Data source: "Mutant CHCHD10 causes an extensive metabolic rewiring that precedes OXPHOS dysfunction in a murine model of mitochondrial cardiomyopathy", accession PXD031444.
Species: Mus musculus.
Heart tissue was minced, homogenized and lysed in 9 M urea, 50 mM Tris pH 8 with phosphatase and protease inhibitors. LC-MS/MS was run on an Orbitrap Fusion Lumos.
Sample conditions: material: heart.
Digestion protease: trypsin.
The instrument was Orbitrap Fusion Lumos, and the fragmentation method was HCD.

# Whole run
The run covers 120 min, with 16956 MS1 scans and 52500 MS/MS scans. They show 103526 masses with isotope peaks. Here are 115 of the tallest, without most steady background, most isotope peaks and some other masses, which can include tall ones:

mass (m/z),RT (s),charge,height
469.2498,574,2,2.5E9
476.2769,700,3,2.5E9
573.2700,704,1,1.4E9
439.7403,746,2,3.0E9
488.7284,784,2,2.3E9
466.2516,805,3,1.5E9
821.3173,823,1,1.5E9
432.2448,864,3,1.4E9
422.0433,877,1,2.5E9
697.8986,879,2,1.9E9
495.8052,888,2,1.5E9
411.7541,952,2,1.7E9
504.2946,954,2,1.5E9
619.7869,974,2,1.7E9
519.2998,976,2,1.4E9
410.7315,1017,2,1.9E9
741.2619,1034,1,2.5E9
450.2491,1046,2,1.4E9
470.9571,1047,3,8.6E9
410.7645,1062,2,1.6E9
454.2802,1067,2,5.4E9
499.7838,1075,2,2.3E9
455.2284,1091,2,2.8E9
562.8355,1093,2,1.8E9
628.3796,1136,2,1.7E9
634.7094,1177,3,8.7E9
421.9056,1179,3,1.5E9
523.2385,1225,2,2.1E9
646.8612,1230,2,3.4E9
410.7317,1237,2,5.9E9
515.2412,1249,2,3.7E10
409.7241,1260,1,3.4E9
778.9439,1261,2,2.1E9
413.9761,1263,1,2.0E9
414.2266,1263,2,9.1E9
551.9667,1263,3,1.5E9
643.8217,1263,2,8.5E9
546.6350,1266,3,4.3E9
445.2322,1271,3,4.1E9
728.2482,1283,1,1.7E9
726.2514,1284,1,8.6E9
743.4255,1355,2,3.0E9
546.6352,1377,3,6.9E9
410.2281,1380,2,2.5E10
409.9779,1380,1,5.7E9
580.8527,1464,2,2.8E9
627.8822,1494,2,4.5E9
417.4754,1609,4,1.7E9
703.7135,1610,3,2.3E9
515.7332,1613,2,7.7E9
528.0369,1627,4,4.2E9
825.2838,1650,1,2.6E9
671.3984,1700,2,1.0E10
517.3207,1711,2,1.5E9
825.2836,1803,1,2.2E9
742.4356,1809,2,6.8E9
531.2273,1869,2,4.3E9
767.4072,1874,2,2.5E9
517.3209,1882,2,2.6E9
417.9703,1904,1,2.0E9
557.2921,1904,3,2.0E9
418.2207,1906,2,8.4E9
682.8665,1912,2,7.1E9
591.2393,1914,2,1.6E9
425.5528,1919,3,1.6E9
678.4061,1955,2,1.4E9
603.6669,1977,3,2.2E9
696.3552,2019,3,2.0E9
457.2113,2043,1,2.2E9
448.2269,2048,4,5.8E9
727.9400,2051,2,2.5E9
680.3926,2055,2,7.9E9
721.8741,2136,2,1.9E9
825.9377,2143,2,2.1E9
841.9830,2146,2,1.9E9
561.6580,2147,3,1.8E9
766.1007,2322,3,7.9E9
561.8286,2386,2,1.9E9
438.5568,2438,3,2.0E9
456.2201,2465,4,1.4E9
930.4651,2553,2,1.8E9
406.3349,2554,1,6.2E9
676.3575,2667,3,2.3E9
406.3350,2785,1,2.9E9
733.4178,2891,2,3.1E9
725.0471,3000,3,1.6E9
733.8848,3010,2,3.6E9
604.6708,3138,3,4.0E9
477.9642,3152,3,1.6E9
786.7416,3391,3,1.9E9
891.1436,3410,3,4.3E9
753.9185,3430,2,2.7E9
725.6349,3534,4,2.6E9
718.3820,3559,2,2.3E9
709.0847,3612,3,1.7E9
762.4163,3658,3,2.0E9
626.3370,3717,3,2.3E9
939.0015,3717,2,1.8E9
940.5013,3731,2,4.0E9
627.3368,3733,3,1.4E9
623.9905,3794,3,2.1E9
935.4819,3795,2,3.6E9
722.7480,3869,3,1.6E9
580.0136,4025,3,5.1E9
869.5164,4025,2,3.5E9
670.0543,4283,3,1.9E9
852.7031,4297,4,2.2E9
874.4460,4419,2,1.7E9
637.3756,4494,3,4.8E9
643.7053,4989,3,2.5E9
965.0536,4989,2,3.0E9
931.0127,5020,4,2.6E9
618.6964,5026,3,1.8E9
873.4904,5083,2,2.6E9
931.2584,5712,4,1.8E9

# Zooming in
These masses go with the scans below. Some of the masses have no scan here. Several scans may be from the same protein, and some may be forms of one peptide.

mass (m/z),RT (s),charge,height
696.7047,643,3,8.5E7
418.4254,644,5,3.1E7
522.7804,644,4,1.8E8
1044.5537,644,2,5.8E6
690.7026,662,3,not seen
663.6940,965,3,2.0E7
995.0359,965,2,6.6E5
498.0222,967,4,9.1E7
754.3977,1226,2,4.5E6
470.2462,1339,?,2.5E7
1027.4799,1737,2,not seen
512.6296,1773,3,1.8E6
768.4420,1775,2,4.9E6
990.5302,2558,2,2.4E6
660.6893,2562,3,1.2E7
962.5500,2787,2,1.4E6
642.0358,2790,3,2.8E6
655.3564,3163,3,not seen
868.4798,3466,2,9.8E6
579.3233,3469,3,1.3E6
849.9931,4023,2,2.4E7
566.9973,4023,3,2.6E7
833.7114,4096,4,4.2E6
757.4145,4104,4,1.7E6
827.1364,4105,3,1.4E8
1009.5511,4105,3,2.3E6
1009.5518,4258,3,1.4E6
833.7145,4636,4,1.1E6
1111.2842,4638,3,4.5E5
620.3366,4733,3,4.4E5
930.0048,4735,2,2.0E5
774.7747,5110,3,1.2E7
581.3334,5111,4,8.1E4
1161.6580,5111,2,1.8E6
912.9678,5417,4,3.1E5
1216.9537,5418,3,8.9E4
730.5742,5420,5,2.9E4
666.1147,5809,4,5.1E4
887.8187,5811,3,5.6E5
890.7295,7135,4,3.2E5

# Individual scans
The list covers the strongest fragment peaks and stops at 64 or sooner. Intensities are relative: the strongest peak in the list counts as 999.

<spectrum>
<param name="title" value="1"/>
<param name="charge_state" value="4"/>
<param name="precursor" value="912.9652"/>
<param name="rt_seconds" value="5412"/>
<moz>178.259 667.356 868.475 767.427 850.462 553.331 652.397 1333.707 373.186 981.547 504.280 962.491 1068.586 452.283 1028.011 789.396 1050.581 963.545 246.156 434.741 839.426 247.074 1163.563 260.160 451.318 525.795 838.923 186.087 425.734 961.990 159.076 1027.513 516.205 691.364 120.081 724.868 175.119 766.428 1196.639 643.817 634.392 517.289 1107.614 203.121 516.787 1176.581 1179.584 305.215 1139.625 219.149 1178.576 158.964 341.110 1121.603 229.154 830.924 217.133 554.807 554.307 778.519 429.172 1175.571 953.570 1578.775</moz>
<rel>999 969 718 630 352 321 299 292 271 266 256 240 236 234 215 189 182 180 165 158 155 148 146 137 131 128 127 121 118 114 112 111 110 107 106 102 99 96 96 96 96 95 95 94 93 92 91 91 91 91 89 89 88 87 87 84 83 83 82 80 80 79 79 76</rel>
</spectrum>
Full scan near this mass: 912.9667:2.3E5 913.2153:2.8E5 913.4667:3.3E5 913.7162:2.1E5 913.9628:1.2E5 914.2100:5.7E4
Annotation:
- 120.081: imm. F
- 159.076: internal SA
- 175.119: y1
- 186.087: internal GQ
- 246.156: y2
- 305.215: tag ion
- 452.283: b1
- 516.787: y6-H2O 2+
- 517.289: y6-NH3 2+
- 525.795: y6 2+
- 553.331: b2
- 554.307: y7 2+
- 554.807: y7 2+ M+1
- 634.392: b3-H2O
- 652.397: b3
- 667.356: y9 2+
- 724.868: y10 2+
- 767.427: b4
- 789.396: y11 2+
- 838.923: y12 2+
- 839.426: y12 2+ M+1
- 850.462: b5-H2O
- 868.475: b5
- 961.990: y14 2+
- 962.491: y14 2+ M+1
- 963.545: b6-H2O
- 981.547: b6
- 1027.513: y15 2+
- 1028.011: y15 2+ M+1
- 1050.581: y6
- 1068.586: b7
- 1107.614: y7
- 1121.603: b8-H2O
- 1139.625: b8
- 1196.639: b9
- 1333.707: y9
- 1578.775: b13-NH3
Suggested sequence: (+304.21)-FTVDTISAGQGDVMVFVEDPEGNK(+304.21)EEAR 99%
Protein: Filamin-B (Flnb, Q80X90)

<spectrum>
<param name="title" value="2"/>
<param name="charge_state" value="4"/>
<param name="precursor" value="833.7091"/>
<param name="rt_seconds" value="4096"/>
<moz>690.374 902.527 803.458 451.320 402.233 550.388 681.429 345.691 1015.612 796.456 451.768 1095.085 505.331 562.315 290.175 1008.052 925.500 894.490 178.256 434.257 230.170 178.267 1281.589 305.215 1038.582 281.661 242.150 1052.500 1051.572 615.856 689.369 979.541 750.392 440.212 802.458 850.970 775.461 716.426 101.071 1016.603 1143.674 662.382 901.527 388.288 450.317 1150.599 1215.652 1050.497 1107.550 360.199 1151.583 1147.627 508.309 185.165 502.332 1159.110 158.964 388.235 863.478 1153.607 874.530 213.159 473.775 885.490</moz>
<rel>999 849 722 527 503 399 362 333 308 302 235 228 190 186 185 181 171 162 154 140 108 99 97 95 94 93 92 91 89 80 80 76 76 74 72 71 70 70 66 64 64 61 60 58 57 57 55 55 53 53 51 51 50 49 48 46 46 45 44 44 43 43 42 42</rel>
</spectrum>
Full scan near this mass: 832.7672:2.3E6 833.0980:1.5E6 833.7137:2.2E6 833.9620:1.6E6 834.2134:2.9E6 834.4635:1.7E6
Annotation:
- 101.071: imm. Q
- 185.165: internal IV-CO
- 213.159: internal IV
- 242.150: internal QI
- 305.215: tag ion
- 434.257: b1
- 451.320: y1
- 550.388: y2
- 562.315: b2
- 662.382: a3
- 681.429: y3
- 690.374: b3
- 750.392: internal SK(+304.21)DD
- 775.461: a4
- 796.456: y4
- 803.458: b4
- 850.970: y9 2+
- 874.530: a5
- 894.490: y10 2+
- 902.527: b5
- 925.500: y5
- 979.541: y12 2+
- 1008.052: y13 2+
- 1015.612: b6
- 1038.582: y6
- 1051.572: y14 2+
- 1095.085: y15 2+
- 1143.674: b7
- 1147.627: b16 2+
- 1150.599: y16-NH3 2+
- 1153.607: y7
- 1159.110: y16 2+
- 1215.652: y17 2+
Suggested sequence: (+304.21)-EQQIVIQSSGGLSK(+304.21)DDIEN(+0.98)MVK(+304.21) 99%
Protein: Stress-70 protein, mitochondrial (Hspa9, P38647)

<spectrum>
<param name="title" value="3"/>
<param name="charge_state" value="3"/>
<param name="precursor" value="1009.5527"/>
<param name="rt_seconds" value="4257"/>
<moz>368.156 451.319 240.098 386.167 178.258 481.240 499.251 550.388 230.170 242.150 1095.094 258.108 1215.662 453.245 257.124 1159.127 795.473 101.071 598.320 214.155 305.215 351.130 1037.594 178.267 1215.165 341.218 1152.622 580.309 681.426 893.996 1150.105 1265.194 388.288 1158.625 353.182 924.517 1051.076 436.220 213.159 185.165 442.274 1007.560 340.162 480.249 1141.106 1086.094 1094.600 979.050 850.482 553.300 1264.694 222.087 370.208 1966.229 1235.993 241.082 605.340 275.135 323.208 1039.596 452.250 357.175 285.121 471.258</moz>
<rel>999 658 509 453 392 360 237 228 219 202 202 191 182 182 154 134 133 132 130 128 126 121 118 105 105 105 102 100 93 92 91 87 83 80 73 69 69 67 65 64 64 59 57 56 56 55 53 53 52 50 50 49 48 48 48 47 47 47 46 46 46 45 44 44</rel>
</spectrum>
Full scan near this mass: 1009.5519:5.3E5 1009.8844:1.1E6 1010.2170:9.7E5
Compared with scan 2, the neutral mass is about 305.17 Da lighter. Recurring here: that scan's y1, y2 and y3.
Annotation:
- 101.071: imm. Q
- 185.165: internal IV-CO
- 213.159: internal IV
- 214.155: internal QI-CO
- 240.098: b2-H2O
- 241.082: b2-NH3
- 242.150: internal QI
- 257.124: internal QQ
- 258.108: b2
- 305.215: tag ion
- 341.218: y3 2+
- 357.175: internal IEN
- 368.156: b3-H2O
- 370.208: internal QQI
- 386.167: b3
- 451.319: y1
- 471.258: a4
- 481.240: b4-H2O
- 499.251: b4
- 550.388: y2
- 580.309: b5-H2O
- 598.320: b5
- 681.426: y3
- 795.473: y4
- 850.482: y9 2+
- 893.996: y10 2+
- 924.517: y5
- 979.050: y12 2+
- 1007.560: y13 2+
- 1037.594: y6
- 1051.076: y14 2+
- 1094.600: y15 2+
- 1150.105: y16-NH3 2+
- 1152.622: y7
- 1158.625: y16 2+
- 1159.127: y16 2+ M+1
- 1215.165: y17 2+
- 1215.662: y17 2+ M+1
- 1264.694: y18 2+
- 1265.194: y18 2+ M+1
Suggested sequence: EQQIVIQSSGGLSK(+304.21)DDIENMVK(+304.21) 99%
Protein: Stress-70 protein, mitochondrial (Hspa9, P38647)

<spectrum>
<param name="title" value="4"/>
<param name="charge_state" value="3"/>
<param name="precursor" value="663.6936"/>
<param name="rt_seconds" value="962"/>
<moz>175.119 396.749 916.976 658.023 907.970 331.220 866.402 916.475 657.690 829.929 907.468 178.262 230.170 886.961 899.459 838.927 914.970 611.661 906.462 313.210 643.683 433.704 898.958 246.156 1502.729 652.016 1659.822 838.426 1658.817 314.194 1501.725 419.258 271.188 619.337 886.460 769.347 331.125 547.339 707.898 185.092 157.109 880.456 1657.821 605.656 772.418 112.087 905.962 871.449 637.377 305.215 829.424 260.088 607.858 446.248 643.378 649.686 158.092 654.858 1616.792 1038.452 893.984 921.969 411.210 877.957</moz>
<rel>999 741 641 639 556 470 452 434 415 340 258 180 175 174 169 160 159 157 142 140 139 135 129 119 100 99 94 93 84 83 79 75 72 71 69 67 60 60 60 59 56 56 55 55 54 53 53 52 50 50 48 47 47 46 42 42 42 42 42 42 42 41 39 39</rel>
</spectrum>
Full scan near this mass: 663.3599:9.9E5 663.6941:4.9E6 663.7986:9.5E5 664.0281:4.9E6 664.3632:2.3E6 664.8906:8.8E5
Annotation:
- 112.087: imm. R-NH3
- 157.109: y1-H2O
- 158.092: y1-NH3
- 175.119: y1
- 305.215: tag ion
- 313.210: y2-H2O
- 314.194: y2-NH3
- 331.220: y2
- 419.258: b1
- 446.248: y3
- 607.858: b5 2+
- 619.337: b3
- 643.378: b6 2+
- 657.690: parent-H2O 3+
- 658.023: parent-NH3 3+
- 707.898: b7 2+
- 772.418: b8 2+
- 829.929: b9 2+
- 899.459: b10-NH3 2+
Suggested sequence: (+304.21)-NAEK(+304.21)YAEEDRR 99%
Protein: Stress-70 protein, mitochondrial (Hspa9, P38647)

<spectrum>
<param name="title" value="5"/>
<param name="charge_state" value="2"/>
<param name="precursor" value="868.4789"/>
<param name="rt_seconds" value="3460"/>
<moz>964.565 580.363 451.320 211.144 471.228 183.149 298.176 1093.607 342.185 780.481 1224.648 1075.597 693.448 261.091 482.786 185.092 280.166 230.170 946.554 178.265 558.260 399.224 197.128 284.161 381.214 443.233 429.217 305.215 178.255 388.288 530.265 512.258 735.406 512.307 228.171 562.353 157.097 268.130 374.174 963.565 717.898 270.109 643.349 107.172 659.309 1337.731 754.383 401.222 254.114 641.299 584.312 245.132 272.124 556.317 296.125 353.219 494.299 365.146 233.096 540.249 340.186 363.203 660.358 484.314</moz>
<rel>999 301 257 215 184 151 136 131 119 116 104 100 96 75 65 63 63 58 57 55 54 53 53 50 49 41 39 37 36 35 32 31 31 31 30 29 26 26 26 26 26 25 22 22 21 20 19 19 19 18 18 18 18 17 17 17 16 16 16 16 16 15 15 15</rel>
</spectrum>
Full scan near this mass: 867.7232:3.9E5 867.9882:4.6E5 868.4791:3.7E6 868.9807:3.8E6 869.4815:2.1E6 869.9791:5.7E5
Annotation:
- 157.097: internal SP-CO
- 183.149: internal PL-CO
- 185.092: internal SP
- 197.128: b2-H2O
- 211.144: internal PL
- 233.096: internal ME-CO
- 245.132: internal LM
- 254.114: internal PSS-H2O
- 261.091: internal ME
- 272.124: internal PSS
- 280.166: internal SPL-H2O
- 284.161: b3-H2O
- 298.176: internal SPL
- 305.215: tag ion
- 342.185: internal PLM
- 374.174: internal LME
- 381.214: b4-H2O
- 399.224: b4
- 429.217: internal SPLM
- 451.320: y1
- 471.228: internal PLME
- 482.786: y6 2+
- 484.314: a5
- 494.299: b5-H2O
- 512.307: b5
- 562.353: y2-H2O
- 580.363: y2
- 643.349: b6
- 660.358: y9-H2O 2+
- 693.448: y3
- 717.898: y10 2+
- 754.383: b7-H2O
- 780.481: y4
- 946.554: y6-H2O
- 964.565: y6
- 1075.597: y7-H2O
- 1093.607: y7
- 1224.648: y8
- 1337.731: y9
Suggested sequence: ITSPLMEPSSIEK(+304.21) 99%
Protein: Proteasome subunit alpha type-5 (Psma5, Q9Z2U1)

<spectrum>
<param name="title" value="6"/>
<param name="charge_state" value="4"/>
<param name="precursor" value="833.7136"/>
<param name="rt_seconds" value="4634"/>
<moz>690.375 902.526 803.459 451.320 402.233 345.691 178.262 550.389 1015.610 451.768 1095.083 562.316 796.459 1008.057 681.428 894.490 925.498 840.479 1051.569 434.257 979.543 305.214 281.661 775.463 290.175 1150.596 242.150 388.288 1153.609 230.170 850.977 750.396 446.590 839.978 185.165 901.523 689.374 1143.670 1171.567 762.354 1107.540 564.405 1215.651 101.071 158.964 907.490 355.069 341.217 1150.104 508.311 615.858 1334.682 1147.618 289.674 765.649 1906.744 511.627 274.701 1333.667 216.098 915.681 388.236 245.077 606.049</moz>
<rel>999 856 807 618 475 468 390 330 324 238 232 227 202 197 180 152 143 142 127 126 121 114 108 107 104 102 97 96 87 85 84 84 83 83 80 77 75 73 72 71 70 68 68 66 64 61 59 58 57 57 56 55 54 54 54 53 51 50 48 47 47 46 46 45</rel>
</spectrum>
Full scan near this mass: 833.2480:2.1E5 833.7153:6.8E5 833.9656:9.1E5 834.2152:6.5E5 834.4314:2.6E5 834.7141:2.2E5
Same precursor as scan 2, but 9 min later. Recurring here: that scan's y7, y9 2+, y10 2+, y12 2+, y13 2+, y14 2+, y15 2+ and y17 2+.
Annotation:
- 101.071: imm. Q
- 216.098: internal QS
- 242.150: internal QI
- 245.077: internal EN(+0.98)
- 305.214: tag ion
- 341.217: y3 2+
- 434.257: b1
- 451.320: y1
- 550.389: y2
- 562.316: b2
- 681.428: y3
- 690.375: b3
- 750.396: internal SK(+304.21)DD
- 775.463: a4
- 796.459: y4
- 803.459: b4
- 850.977: y9 2+
- 894.490: y10 2+
- 902.526: b5
- 907.490: y5-H2O
- 925.498: y5
- 979.543: y12 2+
- 1008.057: y13 2+
- 1015.610: b6
- 1051.569: y14 2+
- 1095.083: y15 2+
- 1143.670: b7
- 1150.104: y16-H2O 2+
- 1150.596: y16-NH3 2+
- 1153.609: y7
- 1215.651: y17 2+
Suggested sequence: (+304.21)-EQQIVIQSSGGLSK(+304.21)DDIEN(+0.98)MVK(+304.21) 99%
Protein: Stress-70 protein, mitochondrial (Hspa9, P38647)

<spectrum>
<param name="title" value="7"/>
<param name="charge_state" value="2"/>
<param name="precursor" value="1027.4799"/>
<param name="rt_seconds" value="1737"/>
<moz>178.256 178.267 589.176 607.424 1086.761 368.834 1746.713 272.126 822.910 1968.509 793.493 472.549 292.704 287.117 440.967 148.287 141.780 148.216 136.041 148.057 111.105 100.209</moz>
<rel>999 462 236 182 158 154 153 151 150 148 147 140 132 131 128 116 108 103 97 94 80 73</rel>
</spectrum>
Annotation:
- 589.176: b5
- 607.424: y2
- 793.493: y4
Suggested sequence: (+42.01)-SDNDDIEVESDADK(+304.21)R 60%
Protein: Isoform 2 of Protein max (Max, P28574-2), if the peptide is right

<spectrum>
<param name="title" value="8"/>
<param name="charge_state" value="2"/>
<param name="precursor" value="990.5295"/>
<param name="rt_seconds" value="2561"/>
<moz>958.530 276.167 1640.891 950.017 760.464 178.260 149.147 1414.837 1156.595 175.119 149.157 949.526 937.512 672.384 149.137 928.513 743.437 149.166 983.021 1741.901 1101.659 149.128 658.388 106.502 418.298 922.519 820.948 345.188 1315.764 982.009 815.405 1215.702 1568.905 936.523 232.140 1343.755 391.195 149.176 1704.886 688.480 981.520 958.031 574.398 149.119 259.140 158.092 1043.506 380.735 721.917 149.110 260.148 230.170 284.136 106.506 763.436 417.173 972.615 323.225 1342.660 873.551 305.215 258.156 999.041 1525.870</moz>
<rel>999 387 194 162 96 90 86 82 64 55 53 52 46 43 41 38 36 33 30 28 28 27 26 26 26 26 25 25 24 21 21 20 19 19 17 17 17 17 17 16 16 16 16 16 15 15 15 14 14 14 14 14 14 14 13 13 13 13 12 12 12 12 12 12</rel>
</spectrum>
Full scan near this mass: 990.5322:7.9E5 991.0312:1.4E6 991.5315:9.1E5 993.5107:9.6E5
Annotation:
- 158.092: y1-NH3
- 175.119: y1
- 258.156: y2-H2O
- 259.140: y2-NH3
- 276.167: y2
- 305.215: tag ion
- 391.195: y3
- 418.298: b1
- 574.398: b2
- 672.384: b9 2+
- 721.917: b10 2+
- 743.437: b4-NH3
- 760.464: b4
- 815.405: y7-CH4SO
- 873.551: b5
- 958.530: parent-CH4SO 2+
- 972.615: b6
- 981.520: parent-H2O 2+
- 982.009: parent-NH3 2+
- 1043.506: y9-CH4SO
- 1101.659: b7
- 1156.595: y10-CH4SO
- 1215.702: b8
- 1315.764: a9
- 1342.660: y12-CH4SO
- 1343.755: b9
- 1525.870: b11-CH4SO
- 1640.891: b12-CH4SO
- 1704.886: b12
Suggested sequence: (+304.21)-IRADIVENQVM(+15.99)DTR 99%
Protein: Glutathione S-transferase Mu 1 (Gstm1, P10649)

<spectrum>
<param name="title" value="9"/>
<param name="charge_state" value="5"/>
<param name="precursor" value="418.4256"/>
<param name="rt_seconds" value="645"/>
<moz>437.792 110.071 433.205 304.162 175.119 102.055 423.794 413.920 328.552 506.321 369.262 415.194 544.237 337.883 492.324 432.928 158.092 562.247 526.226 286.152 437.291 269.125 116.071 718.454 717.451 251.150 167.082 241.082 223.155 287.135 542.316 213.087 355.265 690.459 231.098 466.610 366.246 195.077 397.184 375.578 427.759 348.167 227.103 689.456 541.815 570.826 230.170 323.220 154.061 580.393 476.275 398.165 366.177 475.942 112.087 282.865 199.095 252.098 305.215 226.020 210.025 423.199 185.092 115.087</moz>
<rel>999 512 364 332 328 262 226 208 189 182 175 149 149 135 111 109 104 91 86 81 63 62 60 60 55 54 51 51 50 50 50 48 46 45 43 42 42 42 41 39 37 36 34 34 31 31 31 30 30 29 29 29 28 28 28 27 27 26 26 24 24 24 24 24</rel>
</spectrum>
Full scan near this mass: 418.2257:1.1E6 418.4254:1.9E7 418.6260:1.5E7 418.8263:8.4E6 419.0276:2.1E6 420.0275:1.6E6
Annotation:
- 102.055: imm. E
- 110.071: imm. H
- 112.087: imm. R-NH3
- 158.092: y1-NH3
- 175.119: y1
- 213.087: internal ET-H2O
- 223.155: internal HL-CO
- 231.098: internal ET
- 251.150: internal HL
- 286.152: y2-H2O
- 287.135: y2-NH3
- 304.162: y2
- 305.215: tag ion
- 337.883: b3 3+
- 366.177: internal HLD
- 369.262: b1 2+
- 375.578: b4 3+
- 413.920: b5 3+
- 415.194: y3-H2O
- 423.199: internal HLDG
- 432.928: b6 3+
- 433.205: y3
- 437.792: b2 2+
- 475.942: b7 3+
- 476.275: b7 3+ M+1
- 506.321: b3 2+
- 544.237: y4-H2O
- 562.247: y4
Suggested sequence: (+304.21)-K(+304.21)HHLDGETEEER 99%
Protein: Glutathione S-transferase Mu 1 (Gstm1, P10649)

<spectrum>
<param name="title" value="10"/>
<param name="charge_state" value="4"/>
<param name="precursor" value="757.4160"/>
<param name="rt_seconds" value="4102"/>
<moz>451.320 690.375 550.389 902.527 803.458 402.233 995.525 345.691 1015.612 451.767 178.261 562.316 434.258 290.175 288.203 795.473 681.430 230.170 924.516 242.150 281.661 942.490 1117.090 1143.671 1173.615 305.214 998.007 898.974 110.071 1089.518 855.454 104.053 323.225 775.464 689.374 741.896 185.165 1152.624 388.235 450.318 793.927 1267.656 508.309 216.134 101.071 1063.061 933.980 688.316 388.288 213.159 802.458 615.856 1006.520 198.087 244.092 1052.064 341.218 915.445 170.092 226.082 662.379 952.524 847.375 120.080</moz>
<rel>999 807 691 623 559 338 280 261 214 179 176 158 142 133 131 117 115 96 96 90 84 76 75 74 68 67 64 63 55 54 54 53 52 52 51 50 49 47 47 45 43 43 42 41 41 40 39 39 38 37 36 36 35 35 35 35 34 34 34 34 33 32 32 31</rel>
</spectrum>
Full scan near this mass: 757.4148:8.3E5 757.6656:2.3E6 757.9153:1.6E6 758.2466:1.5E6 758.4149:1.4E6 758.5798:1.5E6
Same neutral mass as scan 3, in a different charge state, but 3 min earlier. Shared peaks include that scan's y1, y2, y3, y3 2+, y4, y5 and y7.
Annotation:
- 101.071: imm. Q
- 104.053: imm. M
- 305.214: tag ion
- 341.218: y3 2+
- 451.320: y1
- 550.389: y2
- 681.430: y3
- 795.473: y4
- 924.516: y5
- 995.525: b16 2+
- 1052.064: b17 2+
- 1152.624: y7
- 1173.615: b19 2+
- 1267.656: y8
Suggested sequence: EQQIVIQSSGGLSK(+304.21)DDIENMVK(+304.21) 90%
Protein: Stress-70 protein, mitochondrial (Hspa9, P38647)

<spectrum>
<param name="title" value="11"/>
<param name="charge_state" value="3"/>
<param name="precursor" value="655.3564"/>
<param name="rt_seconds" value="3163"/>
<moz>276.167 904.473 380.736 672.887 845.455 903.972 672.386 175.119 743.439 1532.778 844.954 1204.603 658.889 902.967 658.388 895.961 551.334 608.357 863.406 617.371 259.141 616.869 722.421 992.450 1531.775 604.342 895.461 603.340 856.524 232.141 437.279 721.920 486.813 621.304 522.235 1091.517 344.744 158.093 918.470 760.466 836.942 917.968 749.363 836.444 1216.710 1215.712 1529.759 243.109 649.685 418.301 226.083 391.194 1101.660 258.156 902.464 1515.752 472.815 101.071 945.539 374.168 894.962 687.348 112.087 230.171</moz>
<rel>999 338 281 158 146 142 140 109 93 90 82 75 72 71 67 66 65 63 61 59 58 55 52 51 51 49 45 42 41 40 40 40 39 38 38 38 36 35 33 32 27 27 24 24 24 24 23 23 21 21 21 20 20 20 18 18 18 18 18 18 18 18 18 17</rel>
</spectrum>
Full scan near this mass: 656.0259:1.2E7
Against scan 8, the neutral mass is about 16.00 Da lighter. Recurring here: scan 8's b4, b7, b8, b9 2+, b10 2+, y1, y2 and y3.
Annotation:
- 101.071: imm. Q
- 112.087: imm. R-NH3
- 158.093: y1-NH3
- 175.119: y1
- 243.109: internal NQ
- 258.156: y2-H2O
- 259.141: y2-NH3
- 276.167: y2
- 374.168: y3-NH3
- 380.736: b4 2+
- 391.194: y3
- 418.301: b1
- 437.279: b5 2+
- 486.813: b6 2+
- 522.235: y4
- 551.334: b7 2+
- 608.357: b8 2+
- 621.304: y5
- 649.685: parent-NH3 3+
- 672.386: b9 2+
- 672.887: b9 2+ M+1
- 721.920: b10 2+
- 722.421: b10 2+ M+1
- 743.439: b4-NH3
- 749.363: y6
- 760.466: b4
- 836.444: b12-NH3 2+
- 836.942: b12-NH3 2+ M+1
- 844.954: b12 2+
- 845.455: b12 2+ M+1
- 856.524: b5-NH3
- 863.406: y7
- 992.450: y8
- 1091.517: y9
- 1101.660: b7
- 1204.603: y10
- 1215.712: b8
- 1216.710: b8 M+1
Suggested sequence: (+304.21)-IRADIVENQVMDTR 99%
Protein: Glutathione S-transferase Mu 1 (Gstm1, P10649)

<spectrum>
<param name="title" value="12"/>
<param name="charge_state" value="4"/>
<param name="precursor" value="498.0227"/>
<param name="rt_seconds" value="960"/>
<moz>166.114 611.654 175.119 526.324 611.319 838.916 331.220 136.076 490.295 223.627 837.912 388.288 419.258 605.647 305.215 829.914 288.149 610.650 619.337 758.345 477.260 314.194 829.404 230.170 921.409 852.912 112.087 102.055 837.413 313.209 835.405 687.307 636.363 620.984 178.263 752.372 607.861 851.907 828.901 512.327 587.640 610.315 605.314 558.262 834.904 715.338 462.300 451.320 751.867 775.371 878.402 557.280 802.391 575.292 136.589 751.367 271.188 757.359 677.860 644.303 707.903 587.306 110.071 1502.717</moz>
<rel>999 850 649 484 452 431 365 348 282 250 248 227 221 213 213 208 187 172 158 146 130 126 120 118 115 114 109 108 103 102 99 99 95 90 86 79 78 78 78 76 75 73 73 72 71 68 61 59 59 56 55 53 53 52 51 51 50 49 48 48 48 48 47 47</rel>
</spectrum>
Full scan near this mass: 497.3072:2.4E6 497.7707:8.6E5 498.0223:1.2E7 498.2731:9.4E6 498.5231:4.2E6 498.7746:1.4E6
The same neutral mass as scan 4, at another charge and at about the same time. The peaks in common include scan 4's b1, b3, b5 2+, y1 and y2.
Annotation:
- 102.055: imm. E
- 112.087: imm. R-NH3
- 136.076: imm. Y
- 166.114: y2 2+
- 175.119: y1
- 223.627: y3 2+
- 288.149: y4 2+
- 305.215: tag ion
- 313.209: y2-H2O
- 314.194: y2-NH3
- 331.220: y2
- 419.258: b1
- 462.300: a2
- 490.295: b2
- 526.324: b4 2+
- 557.280: y4-H2O
- 558.262: y4-NH3
- 575.292: y4
- 607.861: b5 2+
- 619.337: b3
- 687.307: y5-NH3
- 757.359: y6-H2O
- 758.345: y6-NH3
- 775.371: y6
- 921.409: y7-NH3
Suggested sequence: (+304.21)-NAEK(+304.21)YAEEDRR 99%
Protein: Stress-70 protein, mitochondrial (Hspa9, P38647)

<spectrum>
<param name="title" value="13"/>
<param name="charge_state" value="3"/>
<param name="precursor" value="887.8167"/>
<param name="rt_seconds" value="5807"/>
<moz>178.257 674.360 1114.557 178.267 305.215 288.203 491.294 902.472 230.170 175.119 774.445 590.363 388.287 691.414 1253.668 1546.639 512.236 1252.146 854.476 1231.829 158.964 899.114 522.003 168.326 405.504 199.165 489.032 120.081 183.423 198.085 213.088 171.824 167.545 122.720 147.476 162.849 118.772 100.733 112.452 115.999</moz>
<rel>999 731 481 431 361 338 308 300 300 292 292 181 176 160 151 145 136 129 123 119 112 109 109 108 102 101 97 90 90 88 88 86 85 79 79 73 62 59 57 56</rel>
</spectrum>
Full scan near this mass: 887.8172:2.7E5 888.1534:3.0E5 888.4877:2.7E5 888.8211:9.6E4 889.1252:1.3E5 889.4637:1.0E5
Annotation:
- 120.081: imm. F
- 175.119: y1
- 213.088: internal PD
- 288.203: y2
- 305.215: tag ion
- 491.294: b1
- 512.236: internal PDIDA
- 590.363: b2
- 674.360: y5
- 691.414: b3
- 774.445: b7 2+
- 854.476: b4
- 902.472: y7
- 1114.557: y9
Suggested sequence: (+304.21)-WVTYFNK(+304.21)PDIDAWELR 99%
Protein: Cytochrome c oxidase subunit 5A, mitochondrial (Cox5a, P12787)

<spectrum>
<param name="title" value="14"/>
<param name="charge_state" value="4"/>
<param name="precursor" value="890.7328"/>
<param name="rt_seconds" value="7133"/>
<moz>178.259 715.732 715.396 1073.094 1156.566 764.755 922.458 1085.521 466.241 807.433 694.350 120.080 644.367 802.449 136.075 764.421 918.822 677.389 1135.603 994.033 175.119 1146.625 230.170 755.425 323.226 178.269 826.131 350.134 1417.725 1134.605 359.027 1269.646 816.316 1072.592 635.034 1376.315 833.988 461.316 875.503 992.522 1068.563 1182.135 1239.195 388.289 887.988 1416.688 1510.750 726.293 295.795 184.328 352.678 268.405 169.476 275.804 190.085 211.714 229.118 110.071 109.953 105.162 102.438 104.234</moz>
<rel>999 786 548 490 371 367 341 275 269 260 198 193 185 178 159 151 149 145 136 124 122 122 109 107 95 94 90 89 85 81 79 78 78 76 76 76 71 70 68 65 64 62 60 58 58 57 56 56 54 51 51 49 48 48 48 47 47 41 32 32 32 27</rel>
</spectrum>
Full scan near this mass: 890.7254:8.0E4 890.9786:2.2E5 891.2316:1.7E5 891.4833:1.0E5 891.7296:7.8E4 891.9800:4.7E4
Annotation:
- 120.080: imm. F
- 136.075: imm. Y
- 175.119: y1
- 350.134: internal AYD
- 461.316: b1
- 466.241: y3
- 694.350: y5
- 715.396: b13 3+
- 715.732: b13 3+ M+1
- 764.421: b14 3+
- 764.755: b14 3+ M+1
- 807.433: y6
- 875.503: b10-NH3 2+
- 922.458: y7
- 1072.592: b13 2+
- 1085.521: y8
- 1134.605: b7
- 1156.566: y9
- 1269.646: y10
Suggested sequence: (+304.21)-RPWFAGDK(+304.21)VTYVDFLAYDILDQYR 90%
Protein: Glutathione S-transferase Mu 1 (Gstm1, P10649) (or a close relative)

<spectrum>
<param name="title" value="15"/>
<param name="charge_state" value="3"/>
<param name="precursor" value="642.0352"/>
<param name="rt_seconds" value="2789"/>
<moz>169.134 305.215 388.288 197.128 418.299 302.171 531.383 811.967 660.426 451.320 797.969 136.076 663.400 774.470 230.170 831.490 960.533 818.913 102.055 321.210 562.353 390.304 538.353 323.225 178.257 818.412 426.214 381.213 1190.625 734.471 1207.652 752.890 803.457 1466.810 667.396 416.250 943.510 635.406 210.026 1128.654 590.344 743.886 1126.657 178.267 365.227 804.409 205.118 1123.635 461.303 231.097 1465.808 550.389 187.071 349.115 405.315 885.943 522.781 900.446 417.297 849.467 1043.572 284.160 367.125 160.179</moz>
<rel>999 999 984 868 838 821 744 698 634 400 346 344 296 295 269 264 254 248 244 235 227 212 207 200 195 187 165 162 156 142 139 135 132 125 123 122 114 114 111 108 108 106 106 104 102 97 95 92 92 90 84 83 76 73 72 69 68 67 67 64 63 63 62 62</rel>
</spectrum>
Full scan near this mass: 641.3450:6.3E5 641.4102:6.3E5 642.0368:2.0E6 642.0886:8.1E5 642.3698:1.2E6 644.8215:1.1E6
Annotation:
- 102.055: imm. E
- 205.118: y2
- 284.160: y3-H2O
- 302.171: y3
- 305.215: tag ion
- 390.304: a1
- 418.299: b1
- 531.383: b2
- 660.426: b3
- 663.400: internal TEK(+304.21)
- 734.471: y4
- 774.470: b4
- 803.457: b9-NH3 2+
- 811.967: b9 2+
- 831.490: b5
- 943.510: b6-NH3
- 960.533: b6
- 1043.572: b7-H2O
- 1190.625: b8
Suggested sequence: (+304.21)-IIENGETEK(+304.21)PVS 99%
Protein: Oligoribonuclease, mitochondrial (Rexo2, Q9D8S4)

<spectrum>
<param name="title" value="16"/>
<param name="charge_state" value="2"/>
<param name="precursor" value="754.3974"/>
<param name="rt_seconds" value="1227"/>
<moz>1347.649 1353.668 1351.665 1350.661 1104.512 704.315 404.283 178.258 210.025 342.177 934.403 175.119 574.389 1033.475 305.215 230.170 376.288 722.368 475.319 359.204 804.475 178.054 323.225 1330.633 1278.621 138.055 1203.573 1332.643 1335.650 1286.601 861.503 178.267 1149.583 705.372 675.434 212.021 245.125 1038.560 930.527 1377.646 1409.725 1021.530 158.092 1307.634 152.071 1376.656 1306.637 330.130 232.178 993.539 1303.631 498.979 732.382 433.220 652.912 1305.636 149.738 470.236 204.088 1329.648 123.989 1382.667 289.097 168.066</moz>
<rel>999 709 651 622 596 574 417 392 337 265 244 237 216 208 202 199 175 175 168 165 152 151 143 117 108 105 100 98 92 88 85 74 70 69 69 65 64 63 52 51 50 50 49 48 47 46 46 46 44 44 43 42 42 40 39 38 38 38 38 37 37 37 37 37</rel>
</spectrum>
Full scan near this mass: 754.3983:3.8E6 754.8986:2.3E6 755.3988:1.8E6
Annotation:
- 158.092: y1-NH3
- 175.119: y1
- 245.125: y2-NH3
- 305.215: tag ion
- 342.177: y3-NH3
- 359.204: y3
- 376.288: a1
- 404.283: b1
- 470.236: y4-NH3
- 475.319: b2
- 574.389: b3
- 675.434: b4
- 704.315: y6
- 804.475: b5
- 861.503: b6
- 934.403: y8
- 993.539: a7
- 1021.530: b7
- 1033.475: y9
- 1104.512: y10
- 1149.583: b8
Suggested sequence: (+304.21)-VAVTEGC(+57.02)QPSR 99%
Protein: Filamin-B (Flnb, Q80X90)

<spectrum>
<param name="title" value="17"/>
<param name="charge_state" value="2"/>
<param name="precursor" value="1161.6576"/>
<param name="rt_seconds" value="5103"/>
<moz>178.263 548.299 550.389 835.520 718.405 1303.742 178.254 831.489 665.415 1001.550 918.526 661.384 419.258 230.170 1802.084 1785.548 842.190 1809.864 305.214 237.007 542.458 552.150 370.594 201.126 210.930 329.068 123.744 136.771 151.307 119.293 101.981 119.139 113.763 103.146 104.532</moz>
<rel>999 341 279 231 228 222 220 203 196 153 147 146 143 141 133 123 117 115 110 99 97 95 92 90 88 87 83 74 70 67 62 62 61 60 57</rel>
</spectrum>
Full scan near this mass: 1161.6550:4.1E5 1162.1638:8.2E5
Annotation:
- 305.214: tag ion
- 419.258: b1
- 548.299: b2
- 550.389: y2
- 661.384: b3
- 665.415: y3
- 718.405: b4
- 831.489: b5
- 835.520: y5
- 918.526: b6
- 1001.550: b7-H2O
- 1303.742: y9
Suggested sequence: (+304.21)-NELGISTPEELGLDK(+304.21)V 99%
Protein: Cytochrome c oxidase subunit 5A, mitochondrial (Cox5a, P12787)

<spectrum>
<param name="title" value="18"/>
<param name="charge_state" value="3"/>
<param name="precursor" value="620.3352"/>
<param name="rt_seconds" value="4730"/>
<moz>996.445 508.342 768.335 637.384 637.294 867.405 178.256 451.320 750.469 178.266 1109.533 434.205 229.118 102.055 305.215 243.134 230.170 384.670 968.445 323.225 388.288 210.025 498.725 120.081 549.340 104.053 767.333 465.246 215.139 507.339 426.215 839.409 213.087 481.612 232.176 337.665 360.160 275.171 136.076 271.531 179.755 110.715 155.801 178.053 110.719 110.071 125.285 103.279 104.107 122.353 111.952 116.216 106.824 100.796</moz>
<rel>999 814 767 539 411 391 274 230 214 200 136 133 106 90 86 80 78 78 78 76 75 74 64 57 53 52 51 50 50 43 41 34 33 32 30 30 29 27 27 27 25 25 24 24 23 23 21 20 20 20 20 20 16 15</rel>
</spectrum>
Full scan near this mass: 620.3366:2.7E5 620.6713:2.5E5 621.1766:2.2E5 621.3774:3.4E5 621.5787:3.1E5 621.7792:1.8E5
Annotation:
- 102.055: imm. E
- 104.053: imm. M
- 215.139: internal EI-CO
- 229.118: internal VE
- 243.134: internal EI
- 305.215: tag ion
- 360.160: internal MVE
- 451.320: y1
- 465.246: b1
- 508.342: y2
- 637.294: b3
- 637.384: y3
- 750.469: y4
- 768.335: b4
- 839.409: a5
- 867.405: b5
- 968.445: a6
- 996.445: b6
- 1109.533: b7
Suggested sequence: (+304.21)-C(+57.02)GDMVEILEGK(+304.21) 99%
Protein: Large ribosomal subunit protein uL24m (Mrpl24, Q9CQ06)

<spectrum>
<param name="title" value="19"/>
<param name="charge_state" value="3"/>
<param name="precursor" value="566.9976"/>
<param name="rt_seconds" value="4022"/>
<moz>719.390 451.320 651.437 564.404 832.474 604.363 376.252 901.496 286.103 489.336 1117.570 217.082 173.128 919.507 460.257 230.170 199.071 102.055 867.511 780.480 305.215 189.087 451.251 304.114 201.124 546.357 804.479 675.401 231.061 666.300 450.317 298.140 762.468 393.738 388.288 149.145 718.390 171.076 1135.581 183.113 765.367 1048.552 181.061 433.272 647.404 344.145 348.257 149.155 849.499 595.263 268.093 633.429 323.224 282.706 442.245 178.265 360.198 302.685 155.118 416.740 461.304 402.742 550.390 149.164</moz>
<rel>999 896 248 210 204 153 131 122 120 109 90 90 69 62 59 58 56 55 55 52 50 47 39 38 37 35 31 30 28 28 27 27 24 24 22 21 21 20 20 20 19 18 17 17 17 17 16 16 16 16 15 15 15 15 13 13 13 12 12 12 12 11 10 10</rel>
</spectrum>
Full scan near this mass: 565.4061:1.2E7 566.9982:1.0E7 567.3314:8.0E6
Annotation:
- 102.055: imm. E
- 173.128: internal IS-CO
- 183.113: internal IS-H2O
- 189.087: internal SE-CO
- 199.071: internal SE-H2O
- 201.124: internal IS
- 217.082: internal SE
- 231.061: internal DD
- 282.706: y2 2+
- 286.103: internal SES-H2O
- 304.114: internal SES
- 305.215: tag ion
- 344.145: internal LDD
- 348.257: a1
- 376.252: b1
- 451.320: y1
- 489.336: b2
- 564.404: y2
- 604.363: b3
- 633.429: y3-H2O
- 651.437: y3
- 719.390: b4
- 762.468: y4-H2O
- 780.480: y4
- 804.479: a5
- 832.474: b5
- 849.499: y5-H2O
- 867.511: y5
- 901.496: b6-H2O
- 919.507: b6
- 1048.552: b7
- 1117.570: b8-H2O
- 1135.581: b8
Suggested sequence: (+304.21)-ALDDISESIK(+304.21) 99%
Protein: Oligoribonuclease, mitochondrial (Rexo2, Q9D8S4)

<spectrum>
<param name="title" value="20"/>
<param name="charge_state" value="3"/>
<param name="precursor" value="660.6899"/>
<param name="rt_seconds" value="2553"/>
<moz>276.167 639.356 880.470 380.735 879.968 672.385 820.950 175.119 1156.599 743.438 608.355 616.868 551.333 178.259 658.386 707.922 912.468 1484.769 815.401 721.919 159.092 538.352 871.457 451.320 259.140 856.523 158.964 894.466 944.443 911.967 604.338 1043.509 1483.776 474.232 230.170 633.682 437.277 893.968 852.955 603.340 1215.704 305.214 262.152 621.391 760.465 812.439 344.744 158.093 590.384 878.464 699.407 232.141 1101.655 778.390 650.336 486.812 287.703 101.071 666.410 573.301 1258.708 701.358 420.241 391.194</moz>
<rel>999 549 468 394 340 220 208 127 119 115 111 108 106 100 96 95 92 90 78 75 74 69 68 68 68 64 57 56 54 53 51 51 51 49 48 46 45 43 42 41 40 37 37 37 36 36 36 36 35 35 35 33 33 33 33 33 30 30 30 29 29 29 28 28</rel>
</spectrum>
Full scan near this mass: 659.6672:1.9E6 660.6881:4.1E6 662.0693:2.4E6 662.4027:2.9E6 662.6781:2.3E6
The same neutral mass as scan 8, at another charge and at about the same time. Recurring here: that scan's b4, b7, b8, b9 2+, b10 2+, y1, y2 and y3.
Annotation:
- 101.071: imm. Q
- 158.093: y1-NH3
- 175.119: y1
- 259.140: y2-NH3
- 276.167: y2
- 287.703: b2 2+
- 305.214: tag ion
- 380.735: b4 2+
- 391.194: y3
- 437.277: b5 2+
- 474.232: y4-CH4SO
- 486.812: b6 2+
- 551.333: b7 2+
- 573.301: y5-CH4SO
- 608.355: b8 2+
- 639.356: parent-CH4SO 3+
- 672.385: b9 2+
- 701.358: y6-CH4SO
- 721.919: b10 2+
- 743.438: b4-NH3
- 760.465: b4
- 815.401: y7-CH4SO
- 852.955: b12 2+
- 856.523: b5-NH3
- 894.466: b13-H2O 2+
- 944.443: y8-CH4SO
- 1043.509: y9-CH4SO
- 1101.655: b7
- 1156.599: y10-CH4SO
- 1215.704: b8
Suggested sequence: (+304.21)-IRADIVENQVM(+15.99)DTR 99%
Protein: Glutathione S-transferase Mu 1 (Gstm1, P10649)

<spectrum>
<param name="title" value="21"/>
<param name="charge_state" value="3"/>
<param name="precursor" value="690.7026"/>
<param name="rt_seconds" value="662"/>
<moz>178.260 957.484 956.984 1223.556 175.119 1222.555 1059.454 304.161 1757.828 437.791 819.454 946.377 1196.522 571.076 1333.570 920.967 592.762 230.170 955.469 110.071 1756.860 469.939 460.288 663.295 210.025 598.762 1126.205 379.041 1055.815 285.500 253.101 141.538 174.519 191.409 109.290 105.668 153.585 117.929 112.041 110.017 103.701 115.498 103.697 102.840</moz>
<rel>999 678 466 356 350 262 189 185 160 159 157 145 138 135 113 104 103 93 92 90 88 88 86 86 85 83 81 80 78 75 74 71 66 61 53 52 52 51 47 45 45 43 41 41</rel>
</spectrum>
Relative to scan 9, the neutral mass is about 18.01 Da lighter. The peaks in common include scan 9's b2 2+, y1 and y2.
Annotation:
- 110.071: imm. H
- 175.119: y1
- 304.161: y2
- 437.791: b2 2+
- 598.762: y10 2+
- 663.295: y5
- 819.454: b9 2+
- 946.377: y8
- 1059.454: y9
- 1196.522: y10
- 1333.570: y11
Suggested sequence: (+304.21)-K(+304.21)HHLD(-18.01)GETEEER 55%; alternatively (+304.21)-K(+304.21)HHLDGE(-18.01)TEEER 30%
Too few site-determining ions to place the modification firmly.
Protein: Glutathione S-transferase Mu 1 (Gstm1, P10649)

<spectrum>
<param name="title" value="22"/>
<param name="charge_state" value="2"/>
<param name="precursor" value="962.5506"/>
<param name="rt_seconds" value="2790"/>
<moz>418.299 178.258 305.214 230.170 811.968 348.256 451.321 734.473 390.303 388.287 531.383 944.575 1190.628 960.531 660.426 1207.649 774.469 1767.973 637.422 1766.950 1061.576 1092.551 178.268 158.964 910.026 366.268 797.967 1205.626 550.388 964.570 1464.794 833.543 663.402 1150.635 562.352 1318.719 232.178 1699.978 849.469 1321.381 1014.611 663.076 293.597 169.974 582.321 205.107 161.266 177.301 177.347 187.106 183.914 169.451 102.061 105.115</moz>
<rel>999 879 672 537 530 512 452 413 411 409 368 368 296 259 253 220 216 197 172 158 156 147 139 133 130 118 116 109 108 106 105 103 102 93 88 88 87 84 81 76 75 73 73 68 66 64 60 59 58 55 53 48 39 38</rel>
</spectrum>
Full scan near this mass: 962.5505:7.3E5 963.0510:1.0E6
Same neutral mass as scan 15, in a different charge state and at about the same time. Recurring here: that scan's b1, b2, b3, b4, b6, b8, b9 2+ and y4.
Annotation:
- 187.106: y2-H2O
- 305.214: tag ion
- 390.303: a1
- 418.299: b1
- 531.383: b2
- 660.426: b3
- 663.402: internal TEK(+304.21)
- 734.473: y4
- 774.469: b4
- 811.968: b9 2+
- 910.026: b11 2+
- 960.531: b6
- 964.570: y6
- 1061.576: b7
- 1150.635: y8
- 1190.628: b8
Suggested sequence: (+304.21)-IIENGETEK(+304.21)PVS 99%
Protein: Oligoribonuclease, mitochondrial (Rexo2, Q9D8S4)

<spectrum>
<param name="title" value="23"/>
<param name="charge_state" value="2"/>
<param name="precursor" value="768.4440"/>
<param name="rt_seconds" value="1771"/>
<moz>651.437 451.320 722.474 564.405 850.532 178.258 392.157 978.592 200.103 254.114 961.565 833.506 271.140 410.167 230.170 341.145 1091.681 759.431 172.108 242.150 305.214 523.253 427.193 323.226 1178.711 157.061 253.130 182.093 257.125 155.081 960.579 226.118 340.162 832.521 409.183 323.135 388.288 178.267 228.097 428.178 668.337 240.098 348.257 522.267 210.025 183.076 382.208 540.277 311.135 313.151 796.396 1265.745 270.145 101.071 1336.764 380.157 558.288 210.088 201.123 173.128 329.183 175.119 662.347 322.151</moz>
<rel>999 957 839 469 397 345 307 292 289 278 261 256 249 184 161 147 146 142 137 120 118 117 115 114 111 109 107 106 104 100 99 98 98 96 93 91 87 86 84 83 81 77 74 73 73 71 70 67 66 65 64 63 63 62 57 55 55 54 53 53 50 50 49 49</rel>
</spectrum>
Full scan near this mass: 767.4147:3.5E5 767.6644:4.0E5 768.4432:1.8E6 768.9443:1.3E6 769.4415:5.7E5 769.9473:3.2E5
Annotation:
- 101.071: a1
- 172.108: a2
- 173.128: internal SL-CO
- 182.093: b2-H2O
- 183.076: b2-NH3
- 200.103: b2
- 201.123: internal SL
- 242.150: internal LQ
- 253.130: b3-H2O
- 254.114: b3-NH3
- 257.125: internal QQ
- 271.140: b3
- 305.214: tag ion
- 329.183: internal SLQ
- 340.162: b4-H2O
- 341.145: b4-NH3
- 427.193: b5-H2O
- 428.178: b5-NH3
- 451.320: y1
- 540.277: b6-H2O
- 558.288: b6
- 564.405: y2
- 651.437: y3
- 668.337: b7-H2O
- 722.474: y4
- 759.431: parent-H2O 2+
- 796.396: b8-H2O
- 832.521: y5-H2O
- 833.506: y5-NH3
- 850.532: y5
- 960.579: y6-H2O
- 961.565: y6-NH3
- 978.592: y6
- 1091.681: y7
- 1178.711: y8
- 1265.745: y9
Suggested sequence: QAASSLQQASLK(+304.21) 99%
Protein: Stress-70 protein, mitochondrial (Hspa9, P38647)

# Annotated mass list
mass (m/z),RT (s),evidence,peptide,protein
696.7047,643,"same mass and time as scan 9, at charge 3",(+304.21)-K(+304.21)HHLDGETEEER,Gstm1
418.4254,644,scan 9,(+304.21)-K(+304.21)HHLDGETEEER,Gstm1
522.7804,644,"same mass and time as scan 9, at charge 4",(+304.21)-K(+304.21)HHLDGETEEER,Gstm1
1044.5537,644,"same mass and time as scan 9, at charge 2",(+304.21)-K(+304.21)HHLDGETEEER,Gstm1
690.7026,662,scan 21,(+304.21)-K(+304.21)HHLD(-18.01)GETEEER (site uncertain),Gstm1
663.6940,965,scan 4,(+304.21)-NAEK(+304.21)YAEEDRR,Hspa9
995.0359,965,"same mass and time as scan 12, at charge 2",(+304.21)-NAEK(+304.21)YAEEDRR,Hspa9
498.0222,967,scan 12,(+304.21)-NAEK(+304.21)YAEEDRR,Hspa9
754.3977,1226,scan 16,(+304.21)-VAVTEGC(+57.02)QPSR,Flnb
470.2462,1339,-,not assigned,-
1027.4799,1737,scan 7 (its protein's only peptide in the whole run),(+42.01)-SDNDDIEVESDADK(+304.21)R (uncertain),"Max, if the peptide is right (rests on one peptide)"
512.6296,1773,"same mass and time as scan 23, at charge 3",QAASSLQQASLK(+304.21),Hspa9
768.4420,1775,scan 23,QAASSLQQASLK(+304.21),Hspa9
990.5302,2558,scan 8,(+304.21)-IRADIVENQVM(+15.99)DTR,Gstm1
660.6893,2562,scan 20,(+304.21)-IRADIVENQVM(+15.99)DTR,Gstm1
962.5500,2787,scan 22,(+304.21)-IIENGETEK(+304.21)PVS,Rexo2
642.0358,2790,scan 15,(+304.21)-IIENGETEK(+304.21)PVS,Rexo2
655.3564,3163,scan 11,(+304.21)-IRADIVENQVMDTR,Gstm1
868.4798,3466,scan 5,ITSPLMEPSSIEK(+304.21),Psma5
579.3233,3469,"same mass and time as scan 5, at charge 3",ITSPLMEPSSIEK(+304.21),Psma5
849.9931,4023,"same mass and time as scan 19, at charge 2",(+304.21)-ALDDISESIK(+304.21),Rexo2
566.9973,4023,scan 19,(+304.21)-ALDDISESIK(+304.21),Rexo2
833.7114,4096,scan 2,(+304.21)-EQQIVIQSSGGLSK(+304.21)DDIEN(+0.98)MVK(+304.21),Hspa9
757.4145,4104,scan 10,EQQIVIQSSGGLSK(+304.21)DDIENMVK(+304.21),Hspa9
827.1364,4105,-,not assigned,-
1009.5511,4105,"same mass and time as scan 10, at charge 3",EQQIVIQSSGGLSK(+304.21)DDIENMVK(+304.21),Hspa9
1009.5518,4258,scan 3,EQQIVIQSSGGLSK(+304.21)DDIENMVK(+304.21),Hspa9
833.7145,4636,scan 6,(+304.21)-EQQIVIQSSGGLSK(+304.21)DDIEN(+0.98)MVK(+304.21),Hspa9
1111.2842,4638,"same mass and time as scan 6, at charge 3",(+304.21)-EQQIVIQSSGGLSK(+304.21)DDIEN(+0.98)MVK(+304.21),Hspa9
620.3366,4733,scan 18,(+304.21)-C(+57.02)GDMVEILEGK(+304.21),Mrpl24
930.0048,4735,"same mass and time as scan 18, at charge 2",(+304.21)-C(+57.02)GDMVEILEGK(+304.21),Mrpl24
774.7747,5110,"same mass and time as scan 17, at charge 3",(+304.21)-NELGISTPEELGLDK(+304.21)V,Cox5a
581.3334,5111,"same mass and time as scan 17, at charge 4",(+304.21)-NELGISTPEELGLDK(+304.21)V,Cox5a
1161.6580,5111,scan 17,(+304.21)-NELGISTPEELGLDK(+304.21)V,Cox5a
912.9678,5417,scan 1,(+304.21)-FTVDTISAGQGDVMVFVEDPEGNK(+304.21)EEAR,Flnb
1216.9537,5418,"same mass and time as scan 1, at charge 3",(+304.21)-FTVDTISAGQGDVMVFVEDPEGNK(+304.21)EEAR,Flnb
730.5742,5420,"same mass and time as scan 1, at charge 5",(+304.21)-FTVDTISAGQGDVMVFVEDPEGNK(+304.21)EEAR,Flnb
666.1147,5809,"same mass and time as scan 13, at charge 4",(+304.21)-WVTYFNK(+304.21)PDIDAWELR,Cox5a
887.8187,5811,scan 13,(+304.21)-WVTYFNK(+304.21)PDIDAWELR,Cox5a
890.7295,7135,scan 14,(+304.21)-RPWFAGDK(+304.21)VTYVDFLAYDILDQYR,Gstm1 (or a close relative)

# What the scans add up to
- Scans 1 and 16: 2 peptides of Filamin-B (Flnb, Q80X90). These scans cover residues 277-304 and 1320-1330 of its 2602 residues.
- Scans 2, 3, 4, 6, 10, 12 and 23: 3 peptides of Stress-70 protein, mitochondrial (Hspa9, P38647). These scans cover residues 542-574 and 635-646 of its 679 residues.
- Scans 8, 9, 11, 14, 20 and 21: 3 peptides of Glutathione S-transferase Mu 1 (Gstm1, P10649). These scans cover residues 83-108 and 145-168 of its 218 residues. 1 of the peptides could also come from a close relative.
- Scans 13 and 17: 2 peptides of Cytochrome c oxidase subunit 5A, mitochondrial (Cox5a, P12787). These scans cover residues 52-67 and 131-146 of its 146 residues.
- Scans 15, 19 and 22: 2 peptides of Oligoribonuclease, mitochondrial (Rexo2, Q9D8S4). These scans cover residues 196-205 and 226-237 of its 237 residues.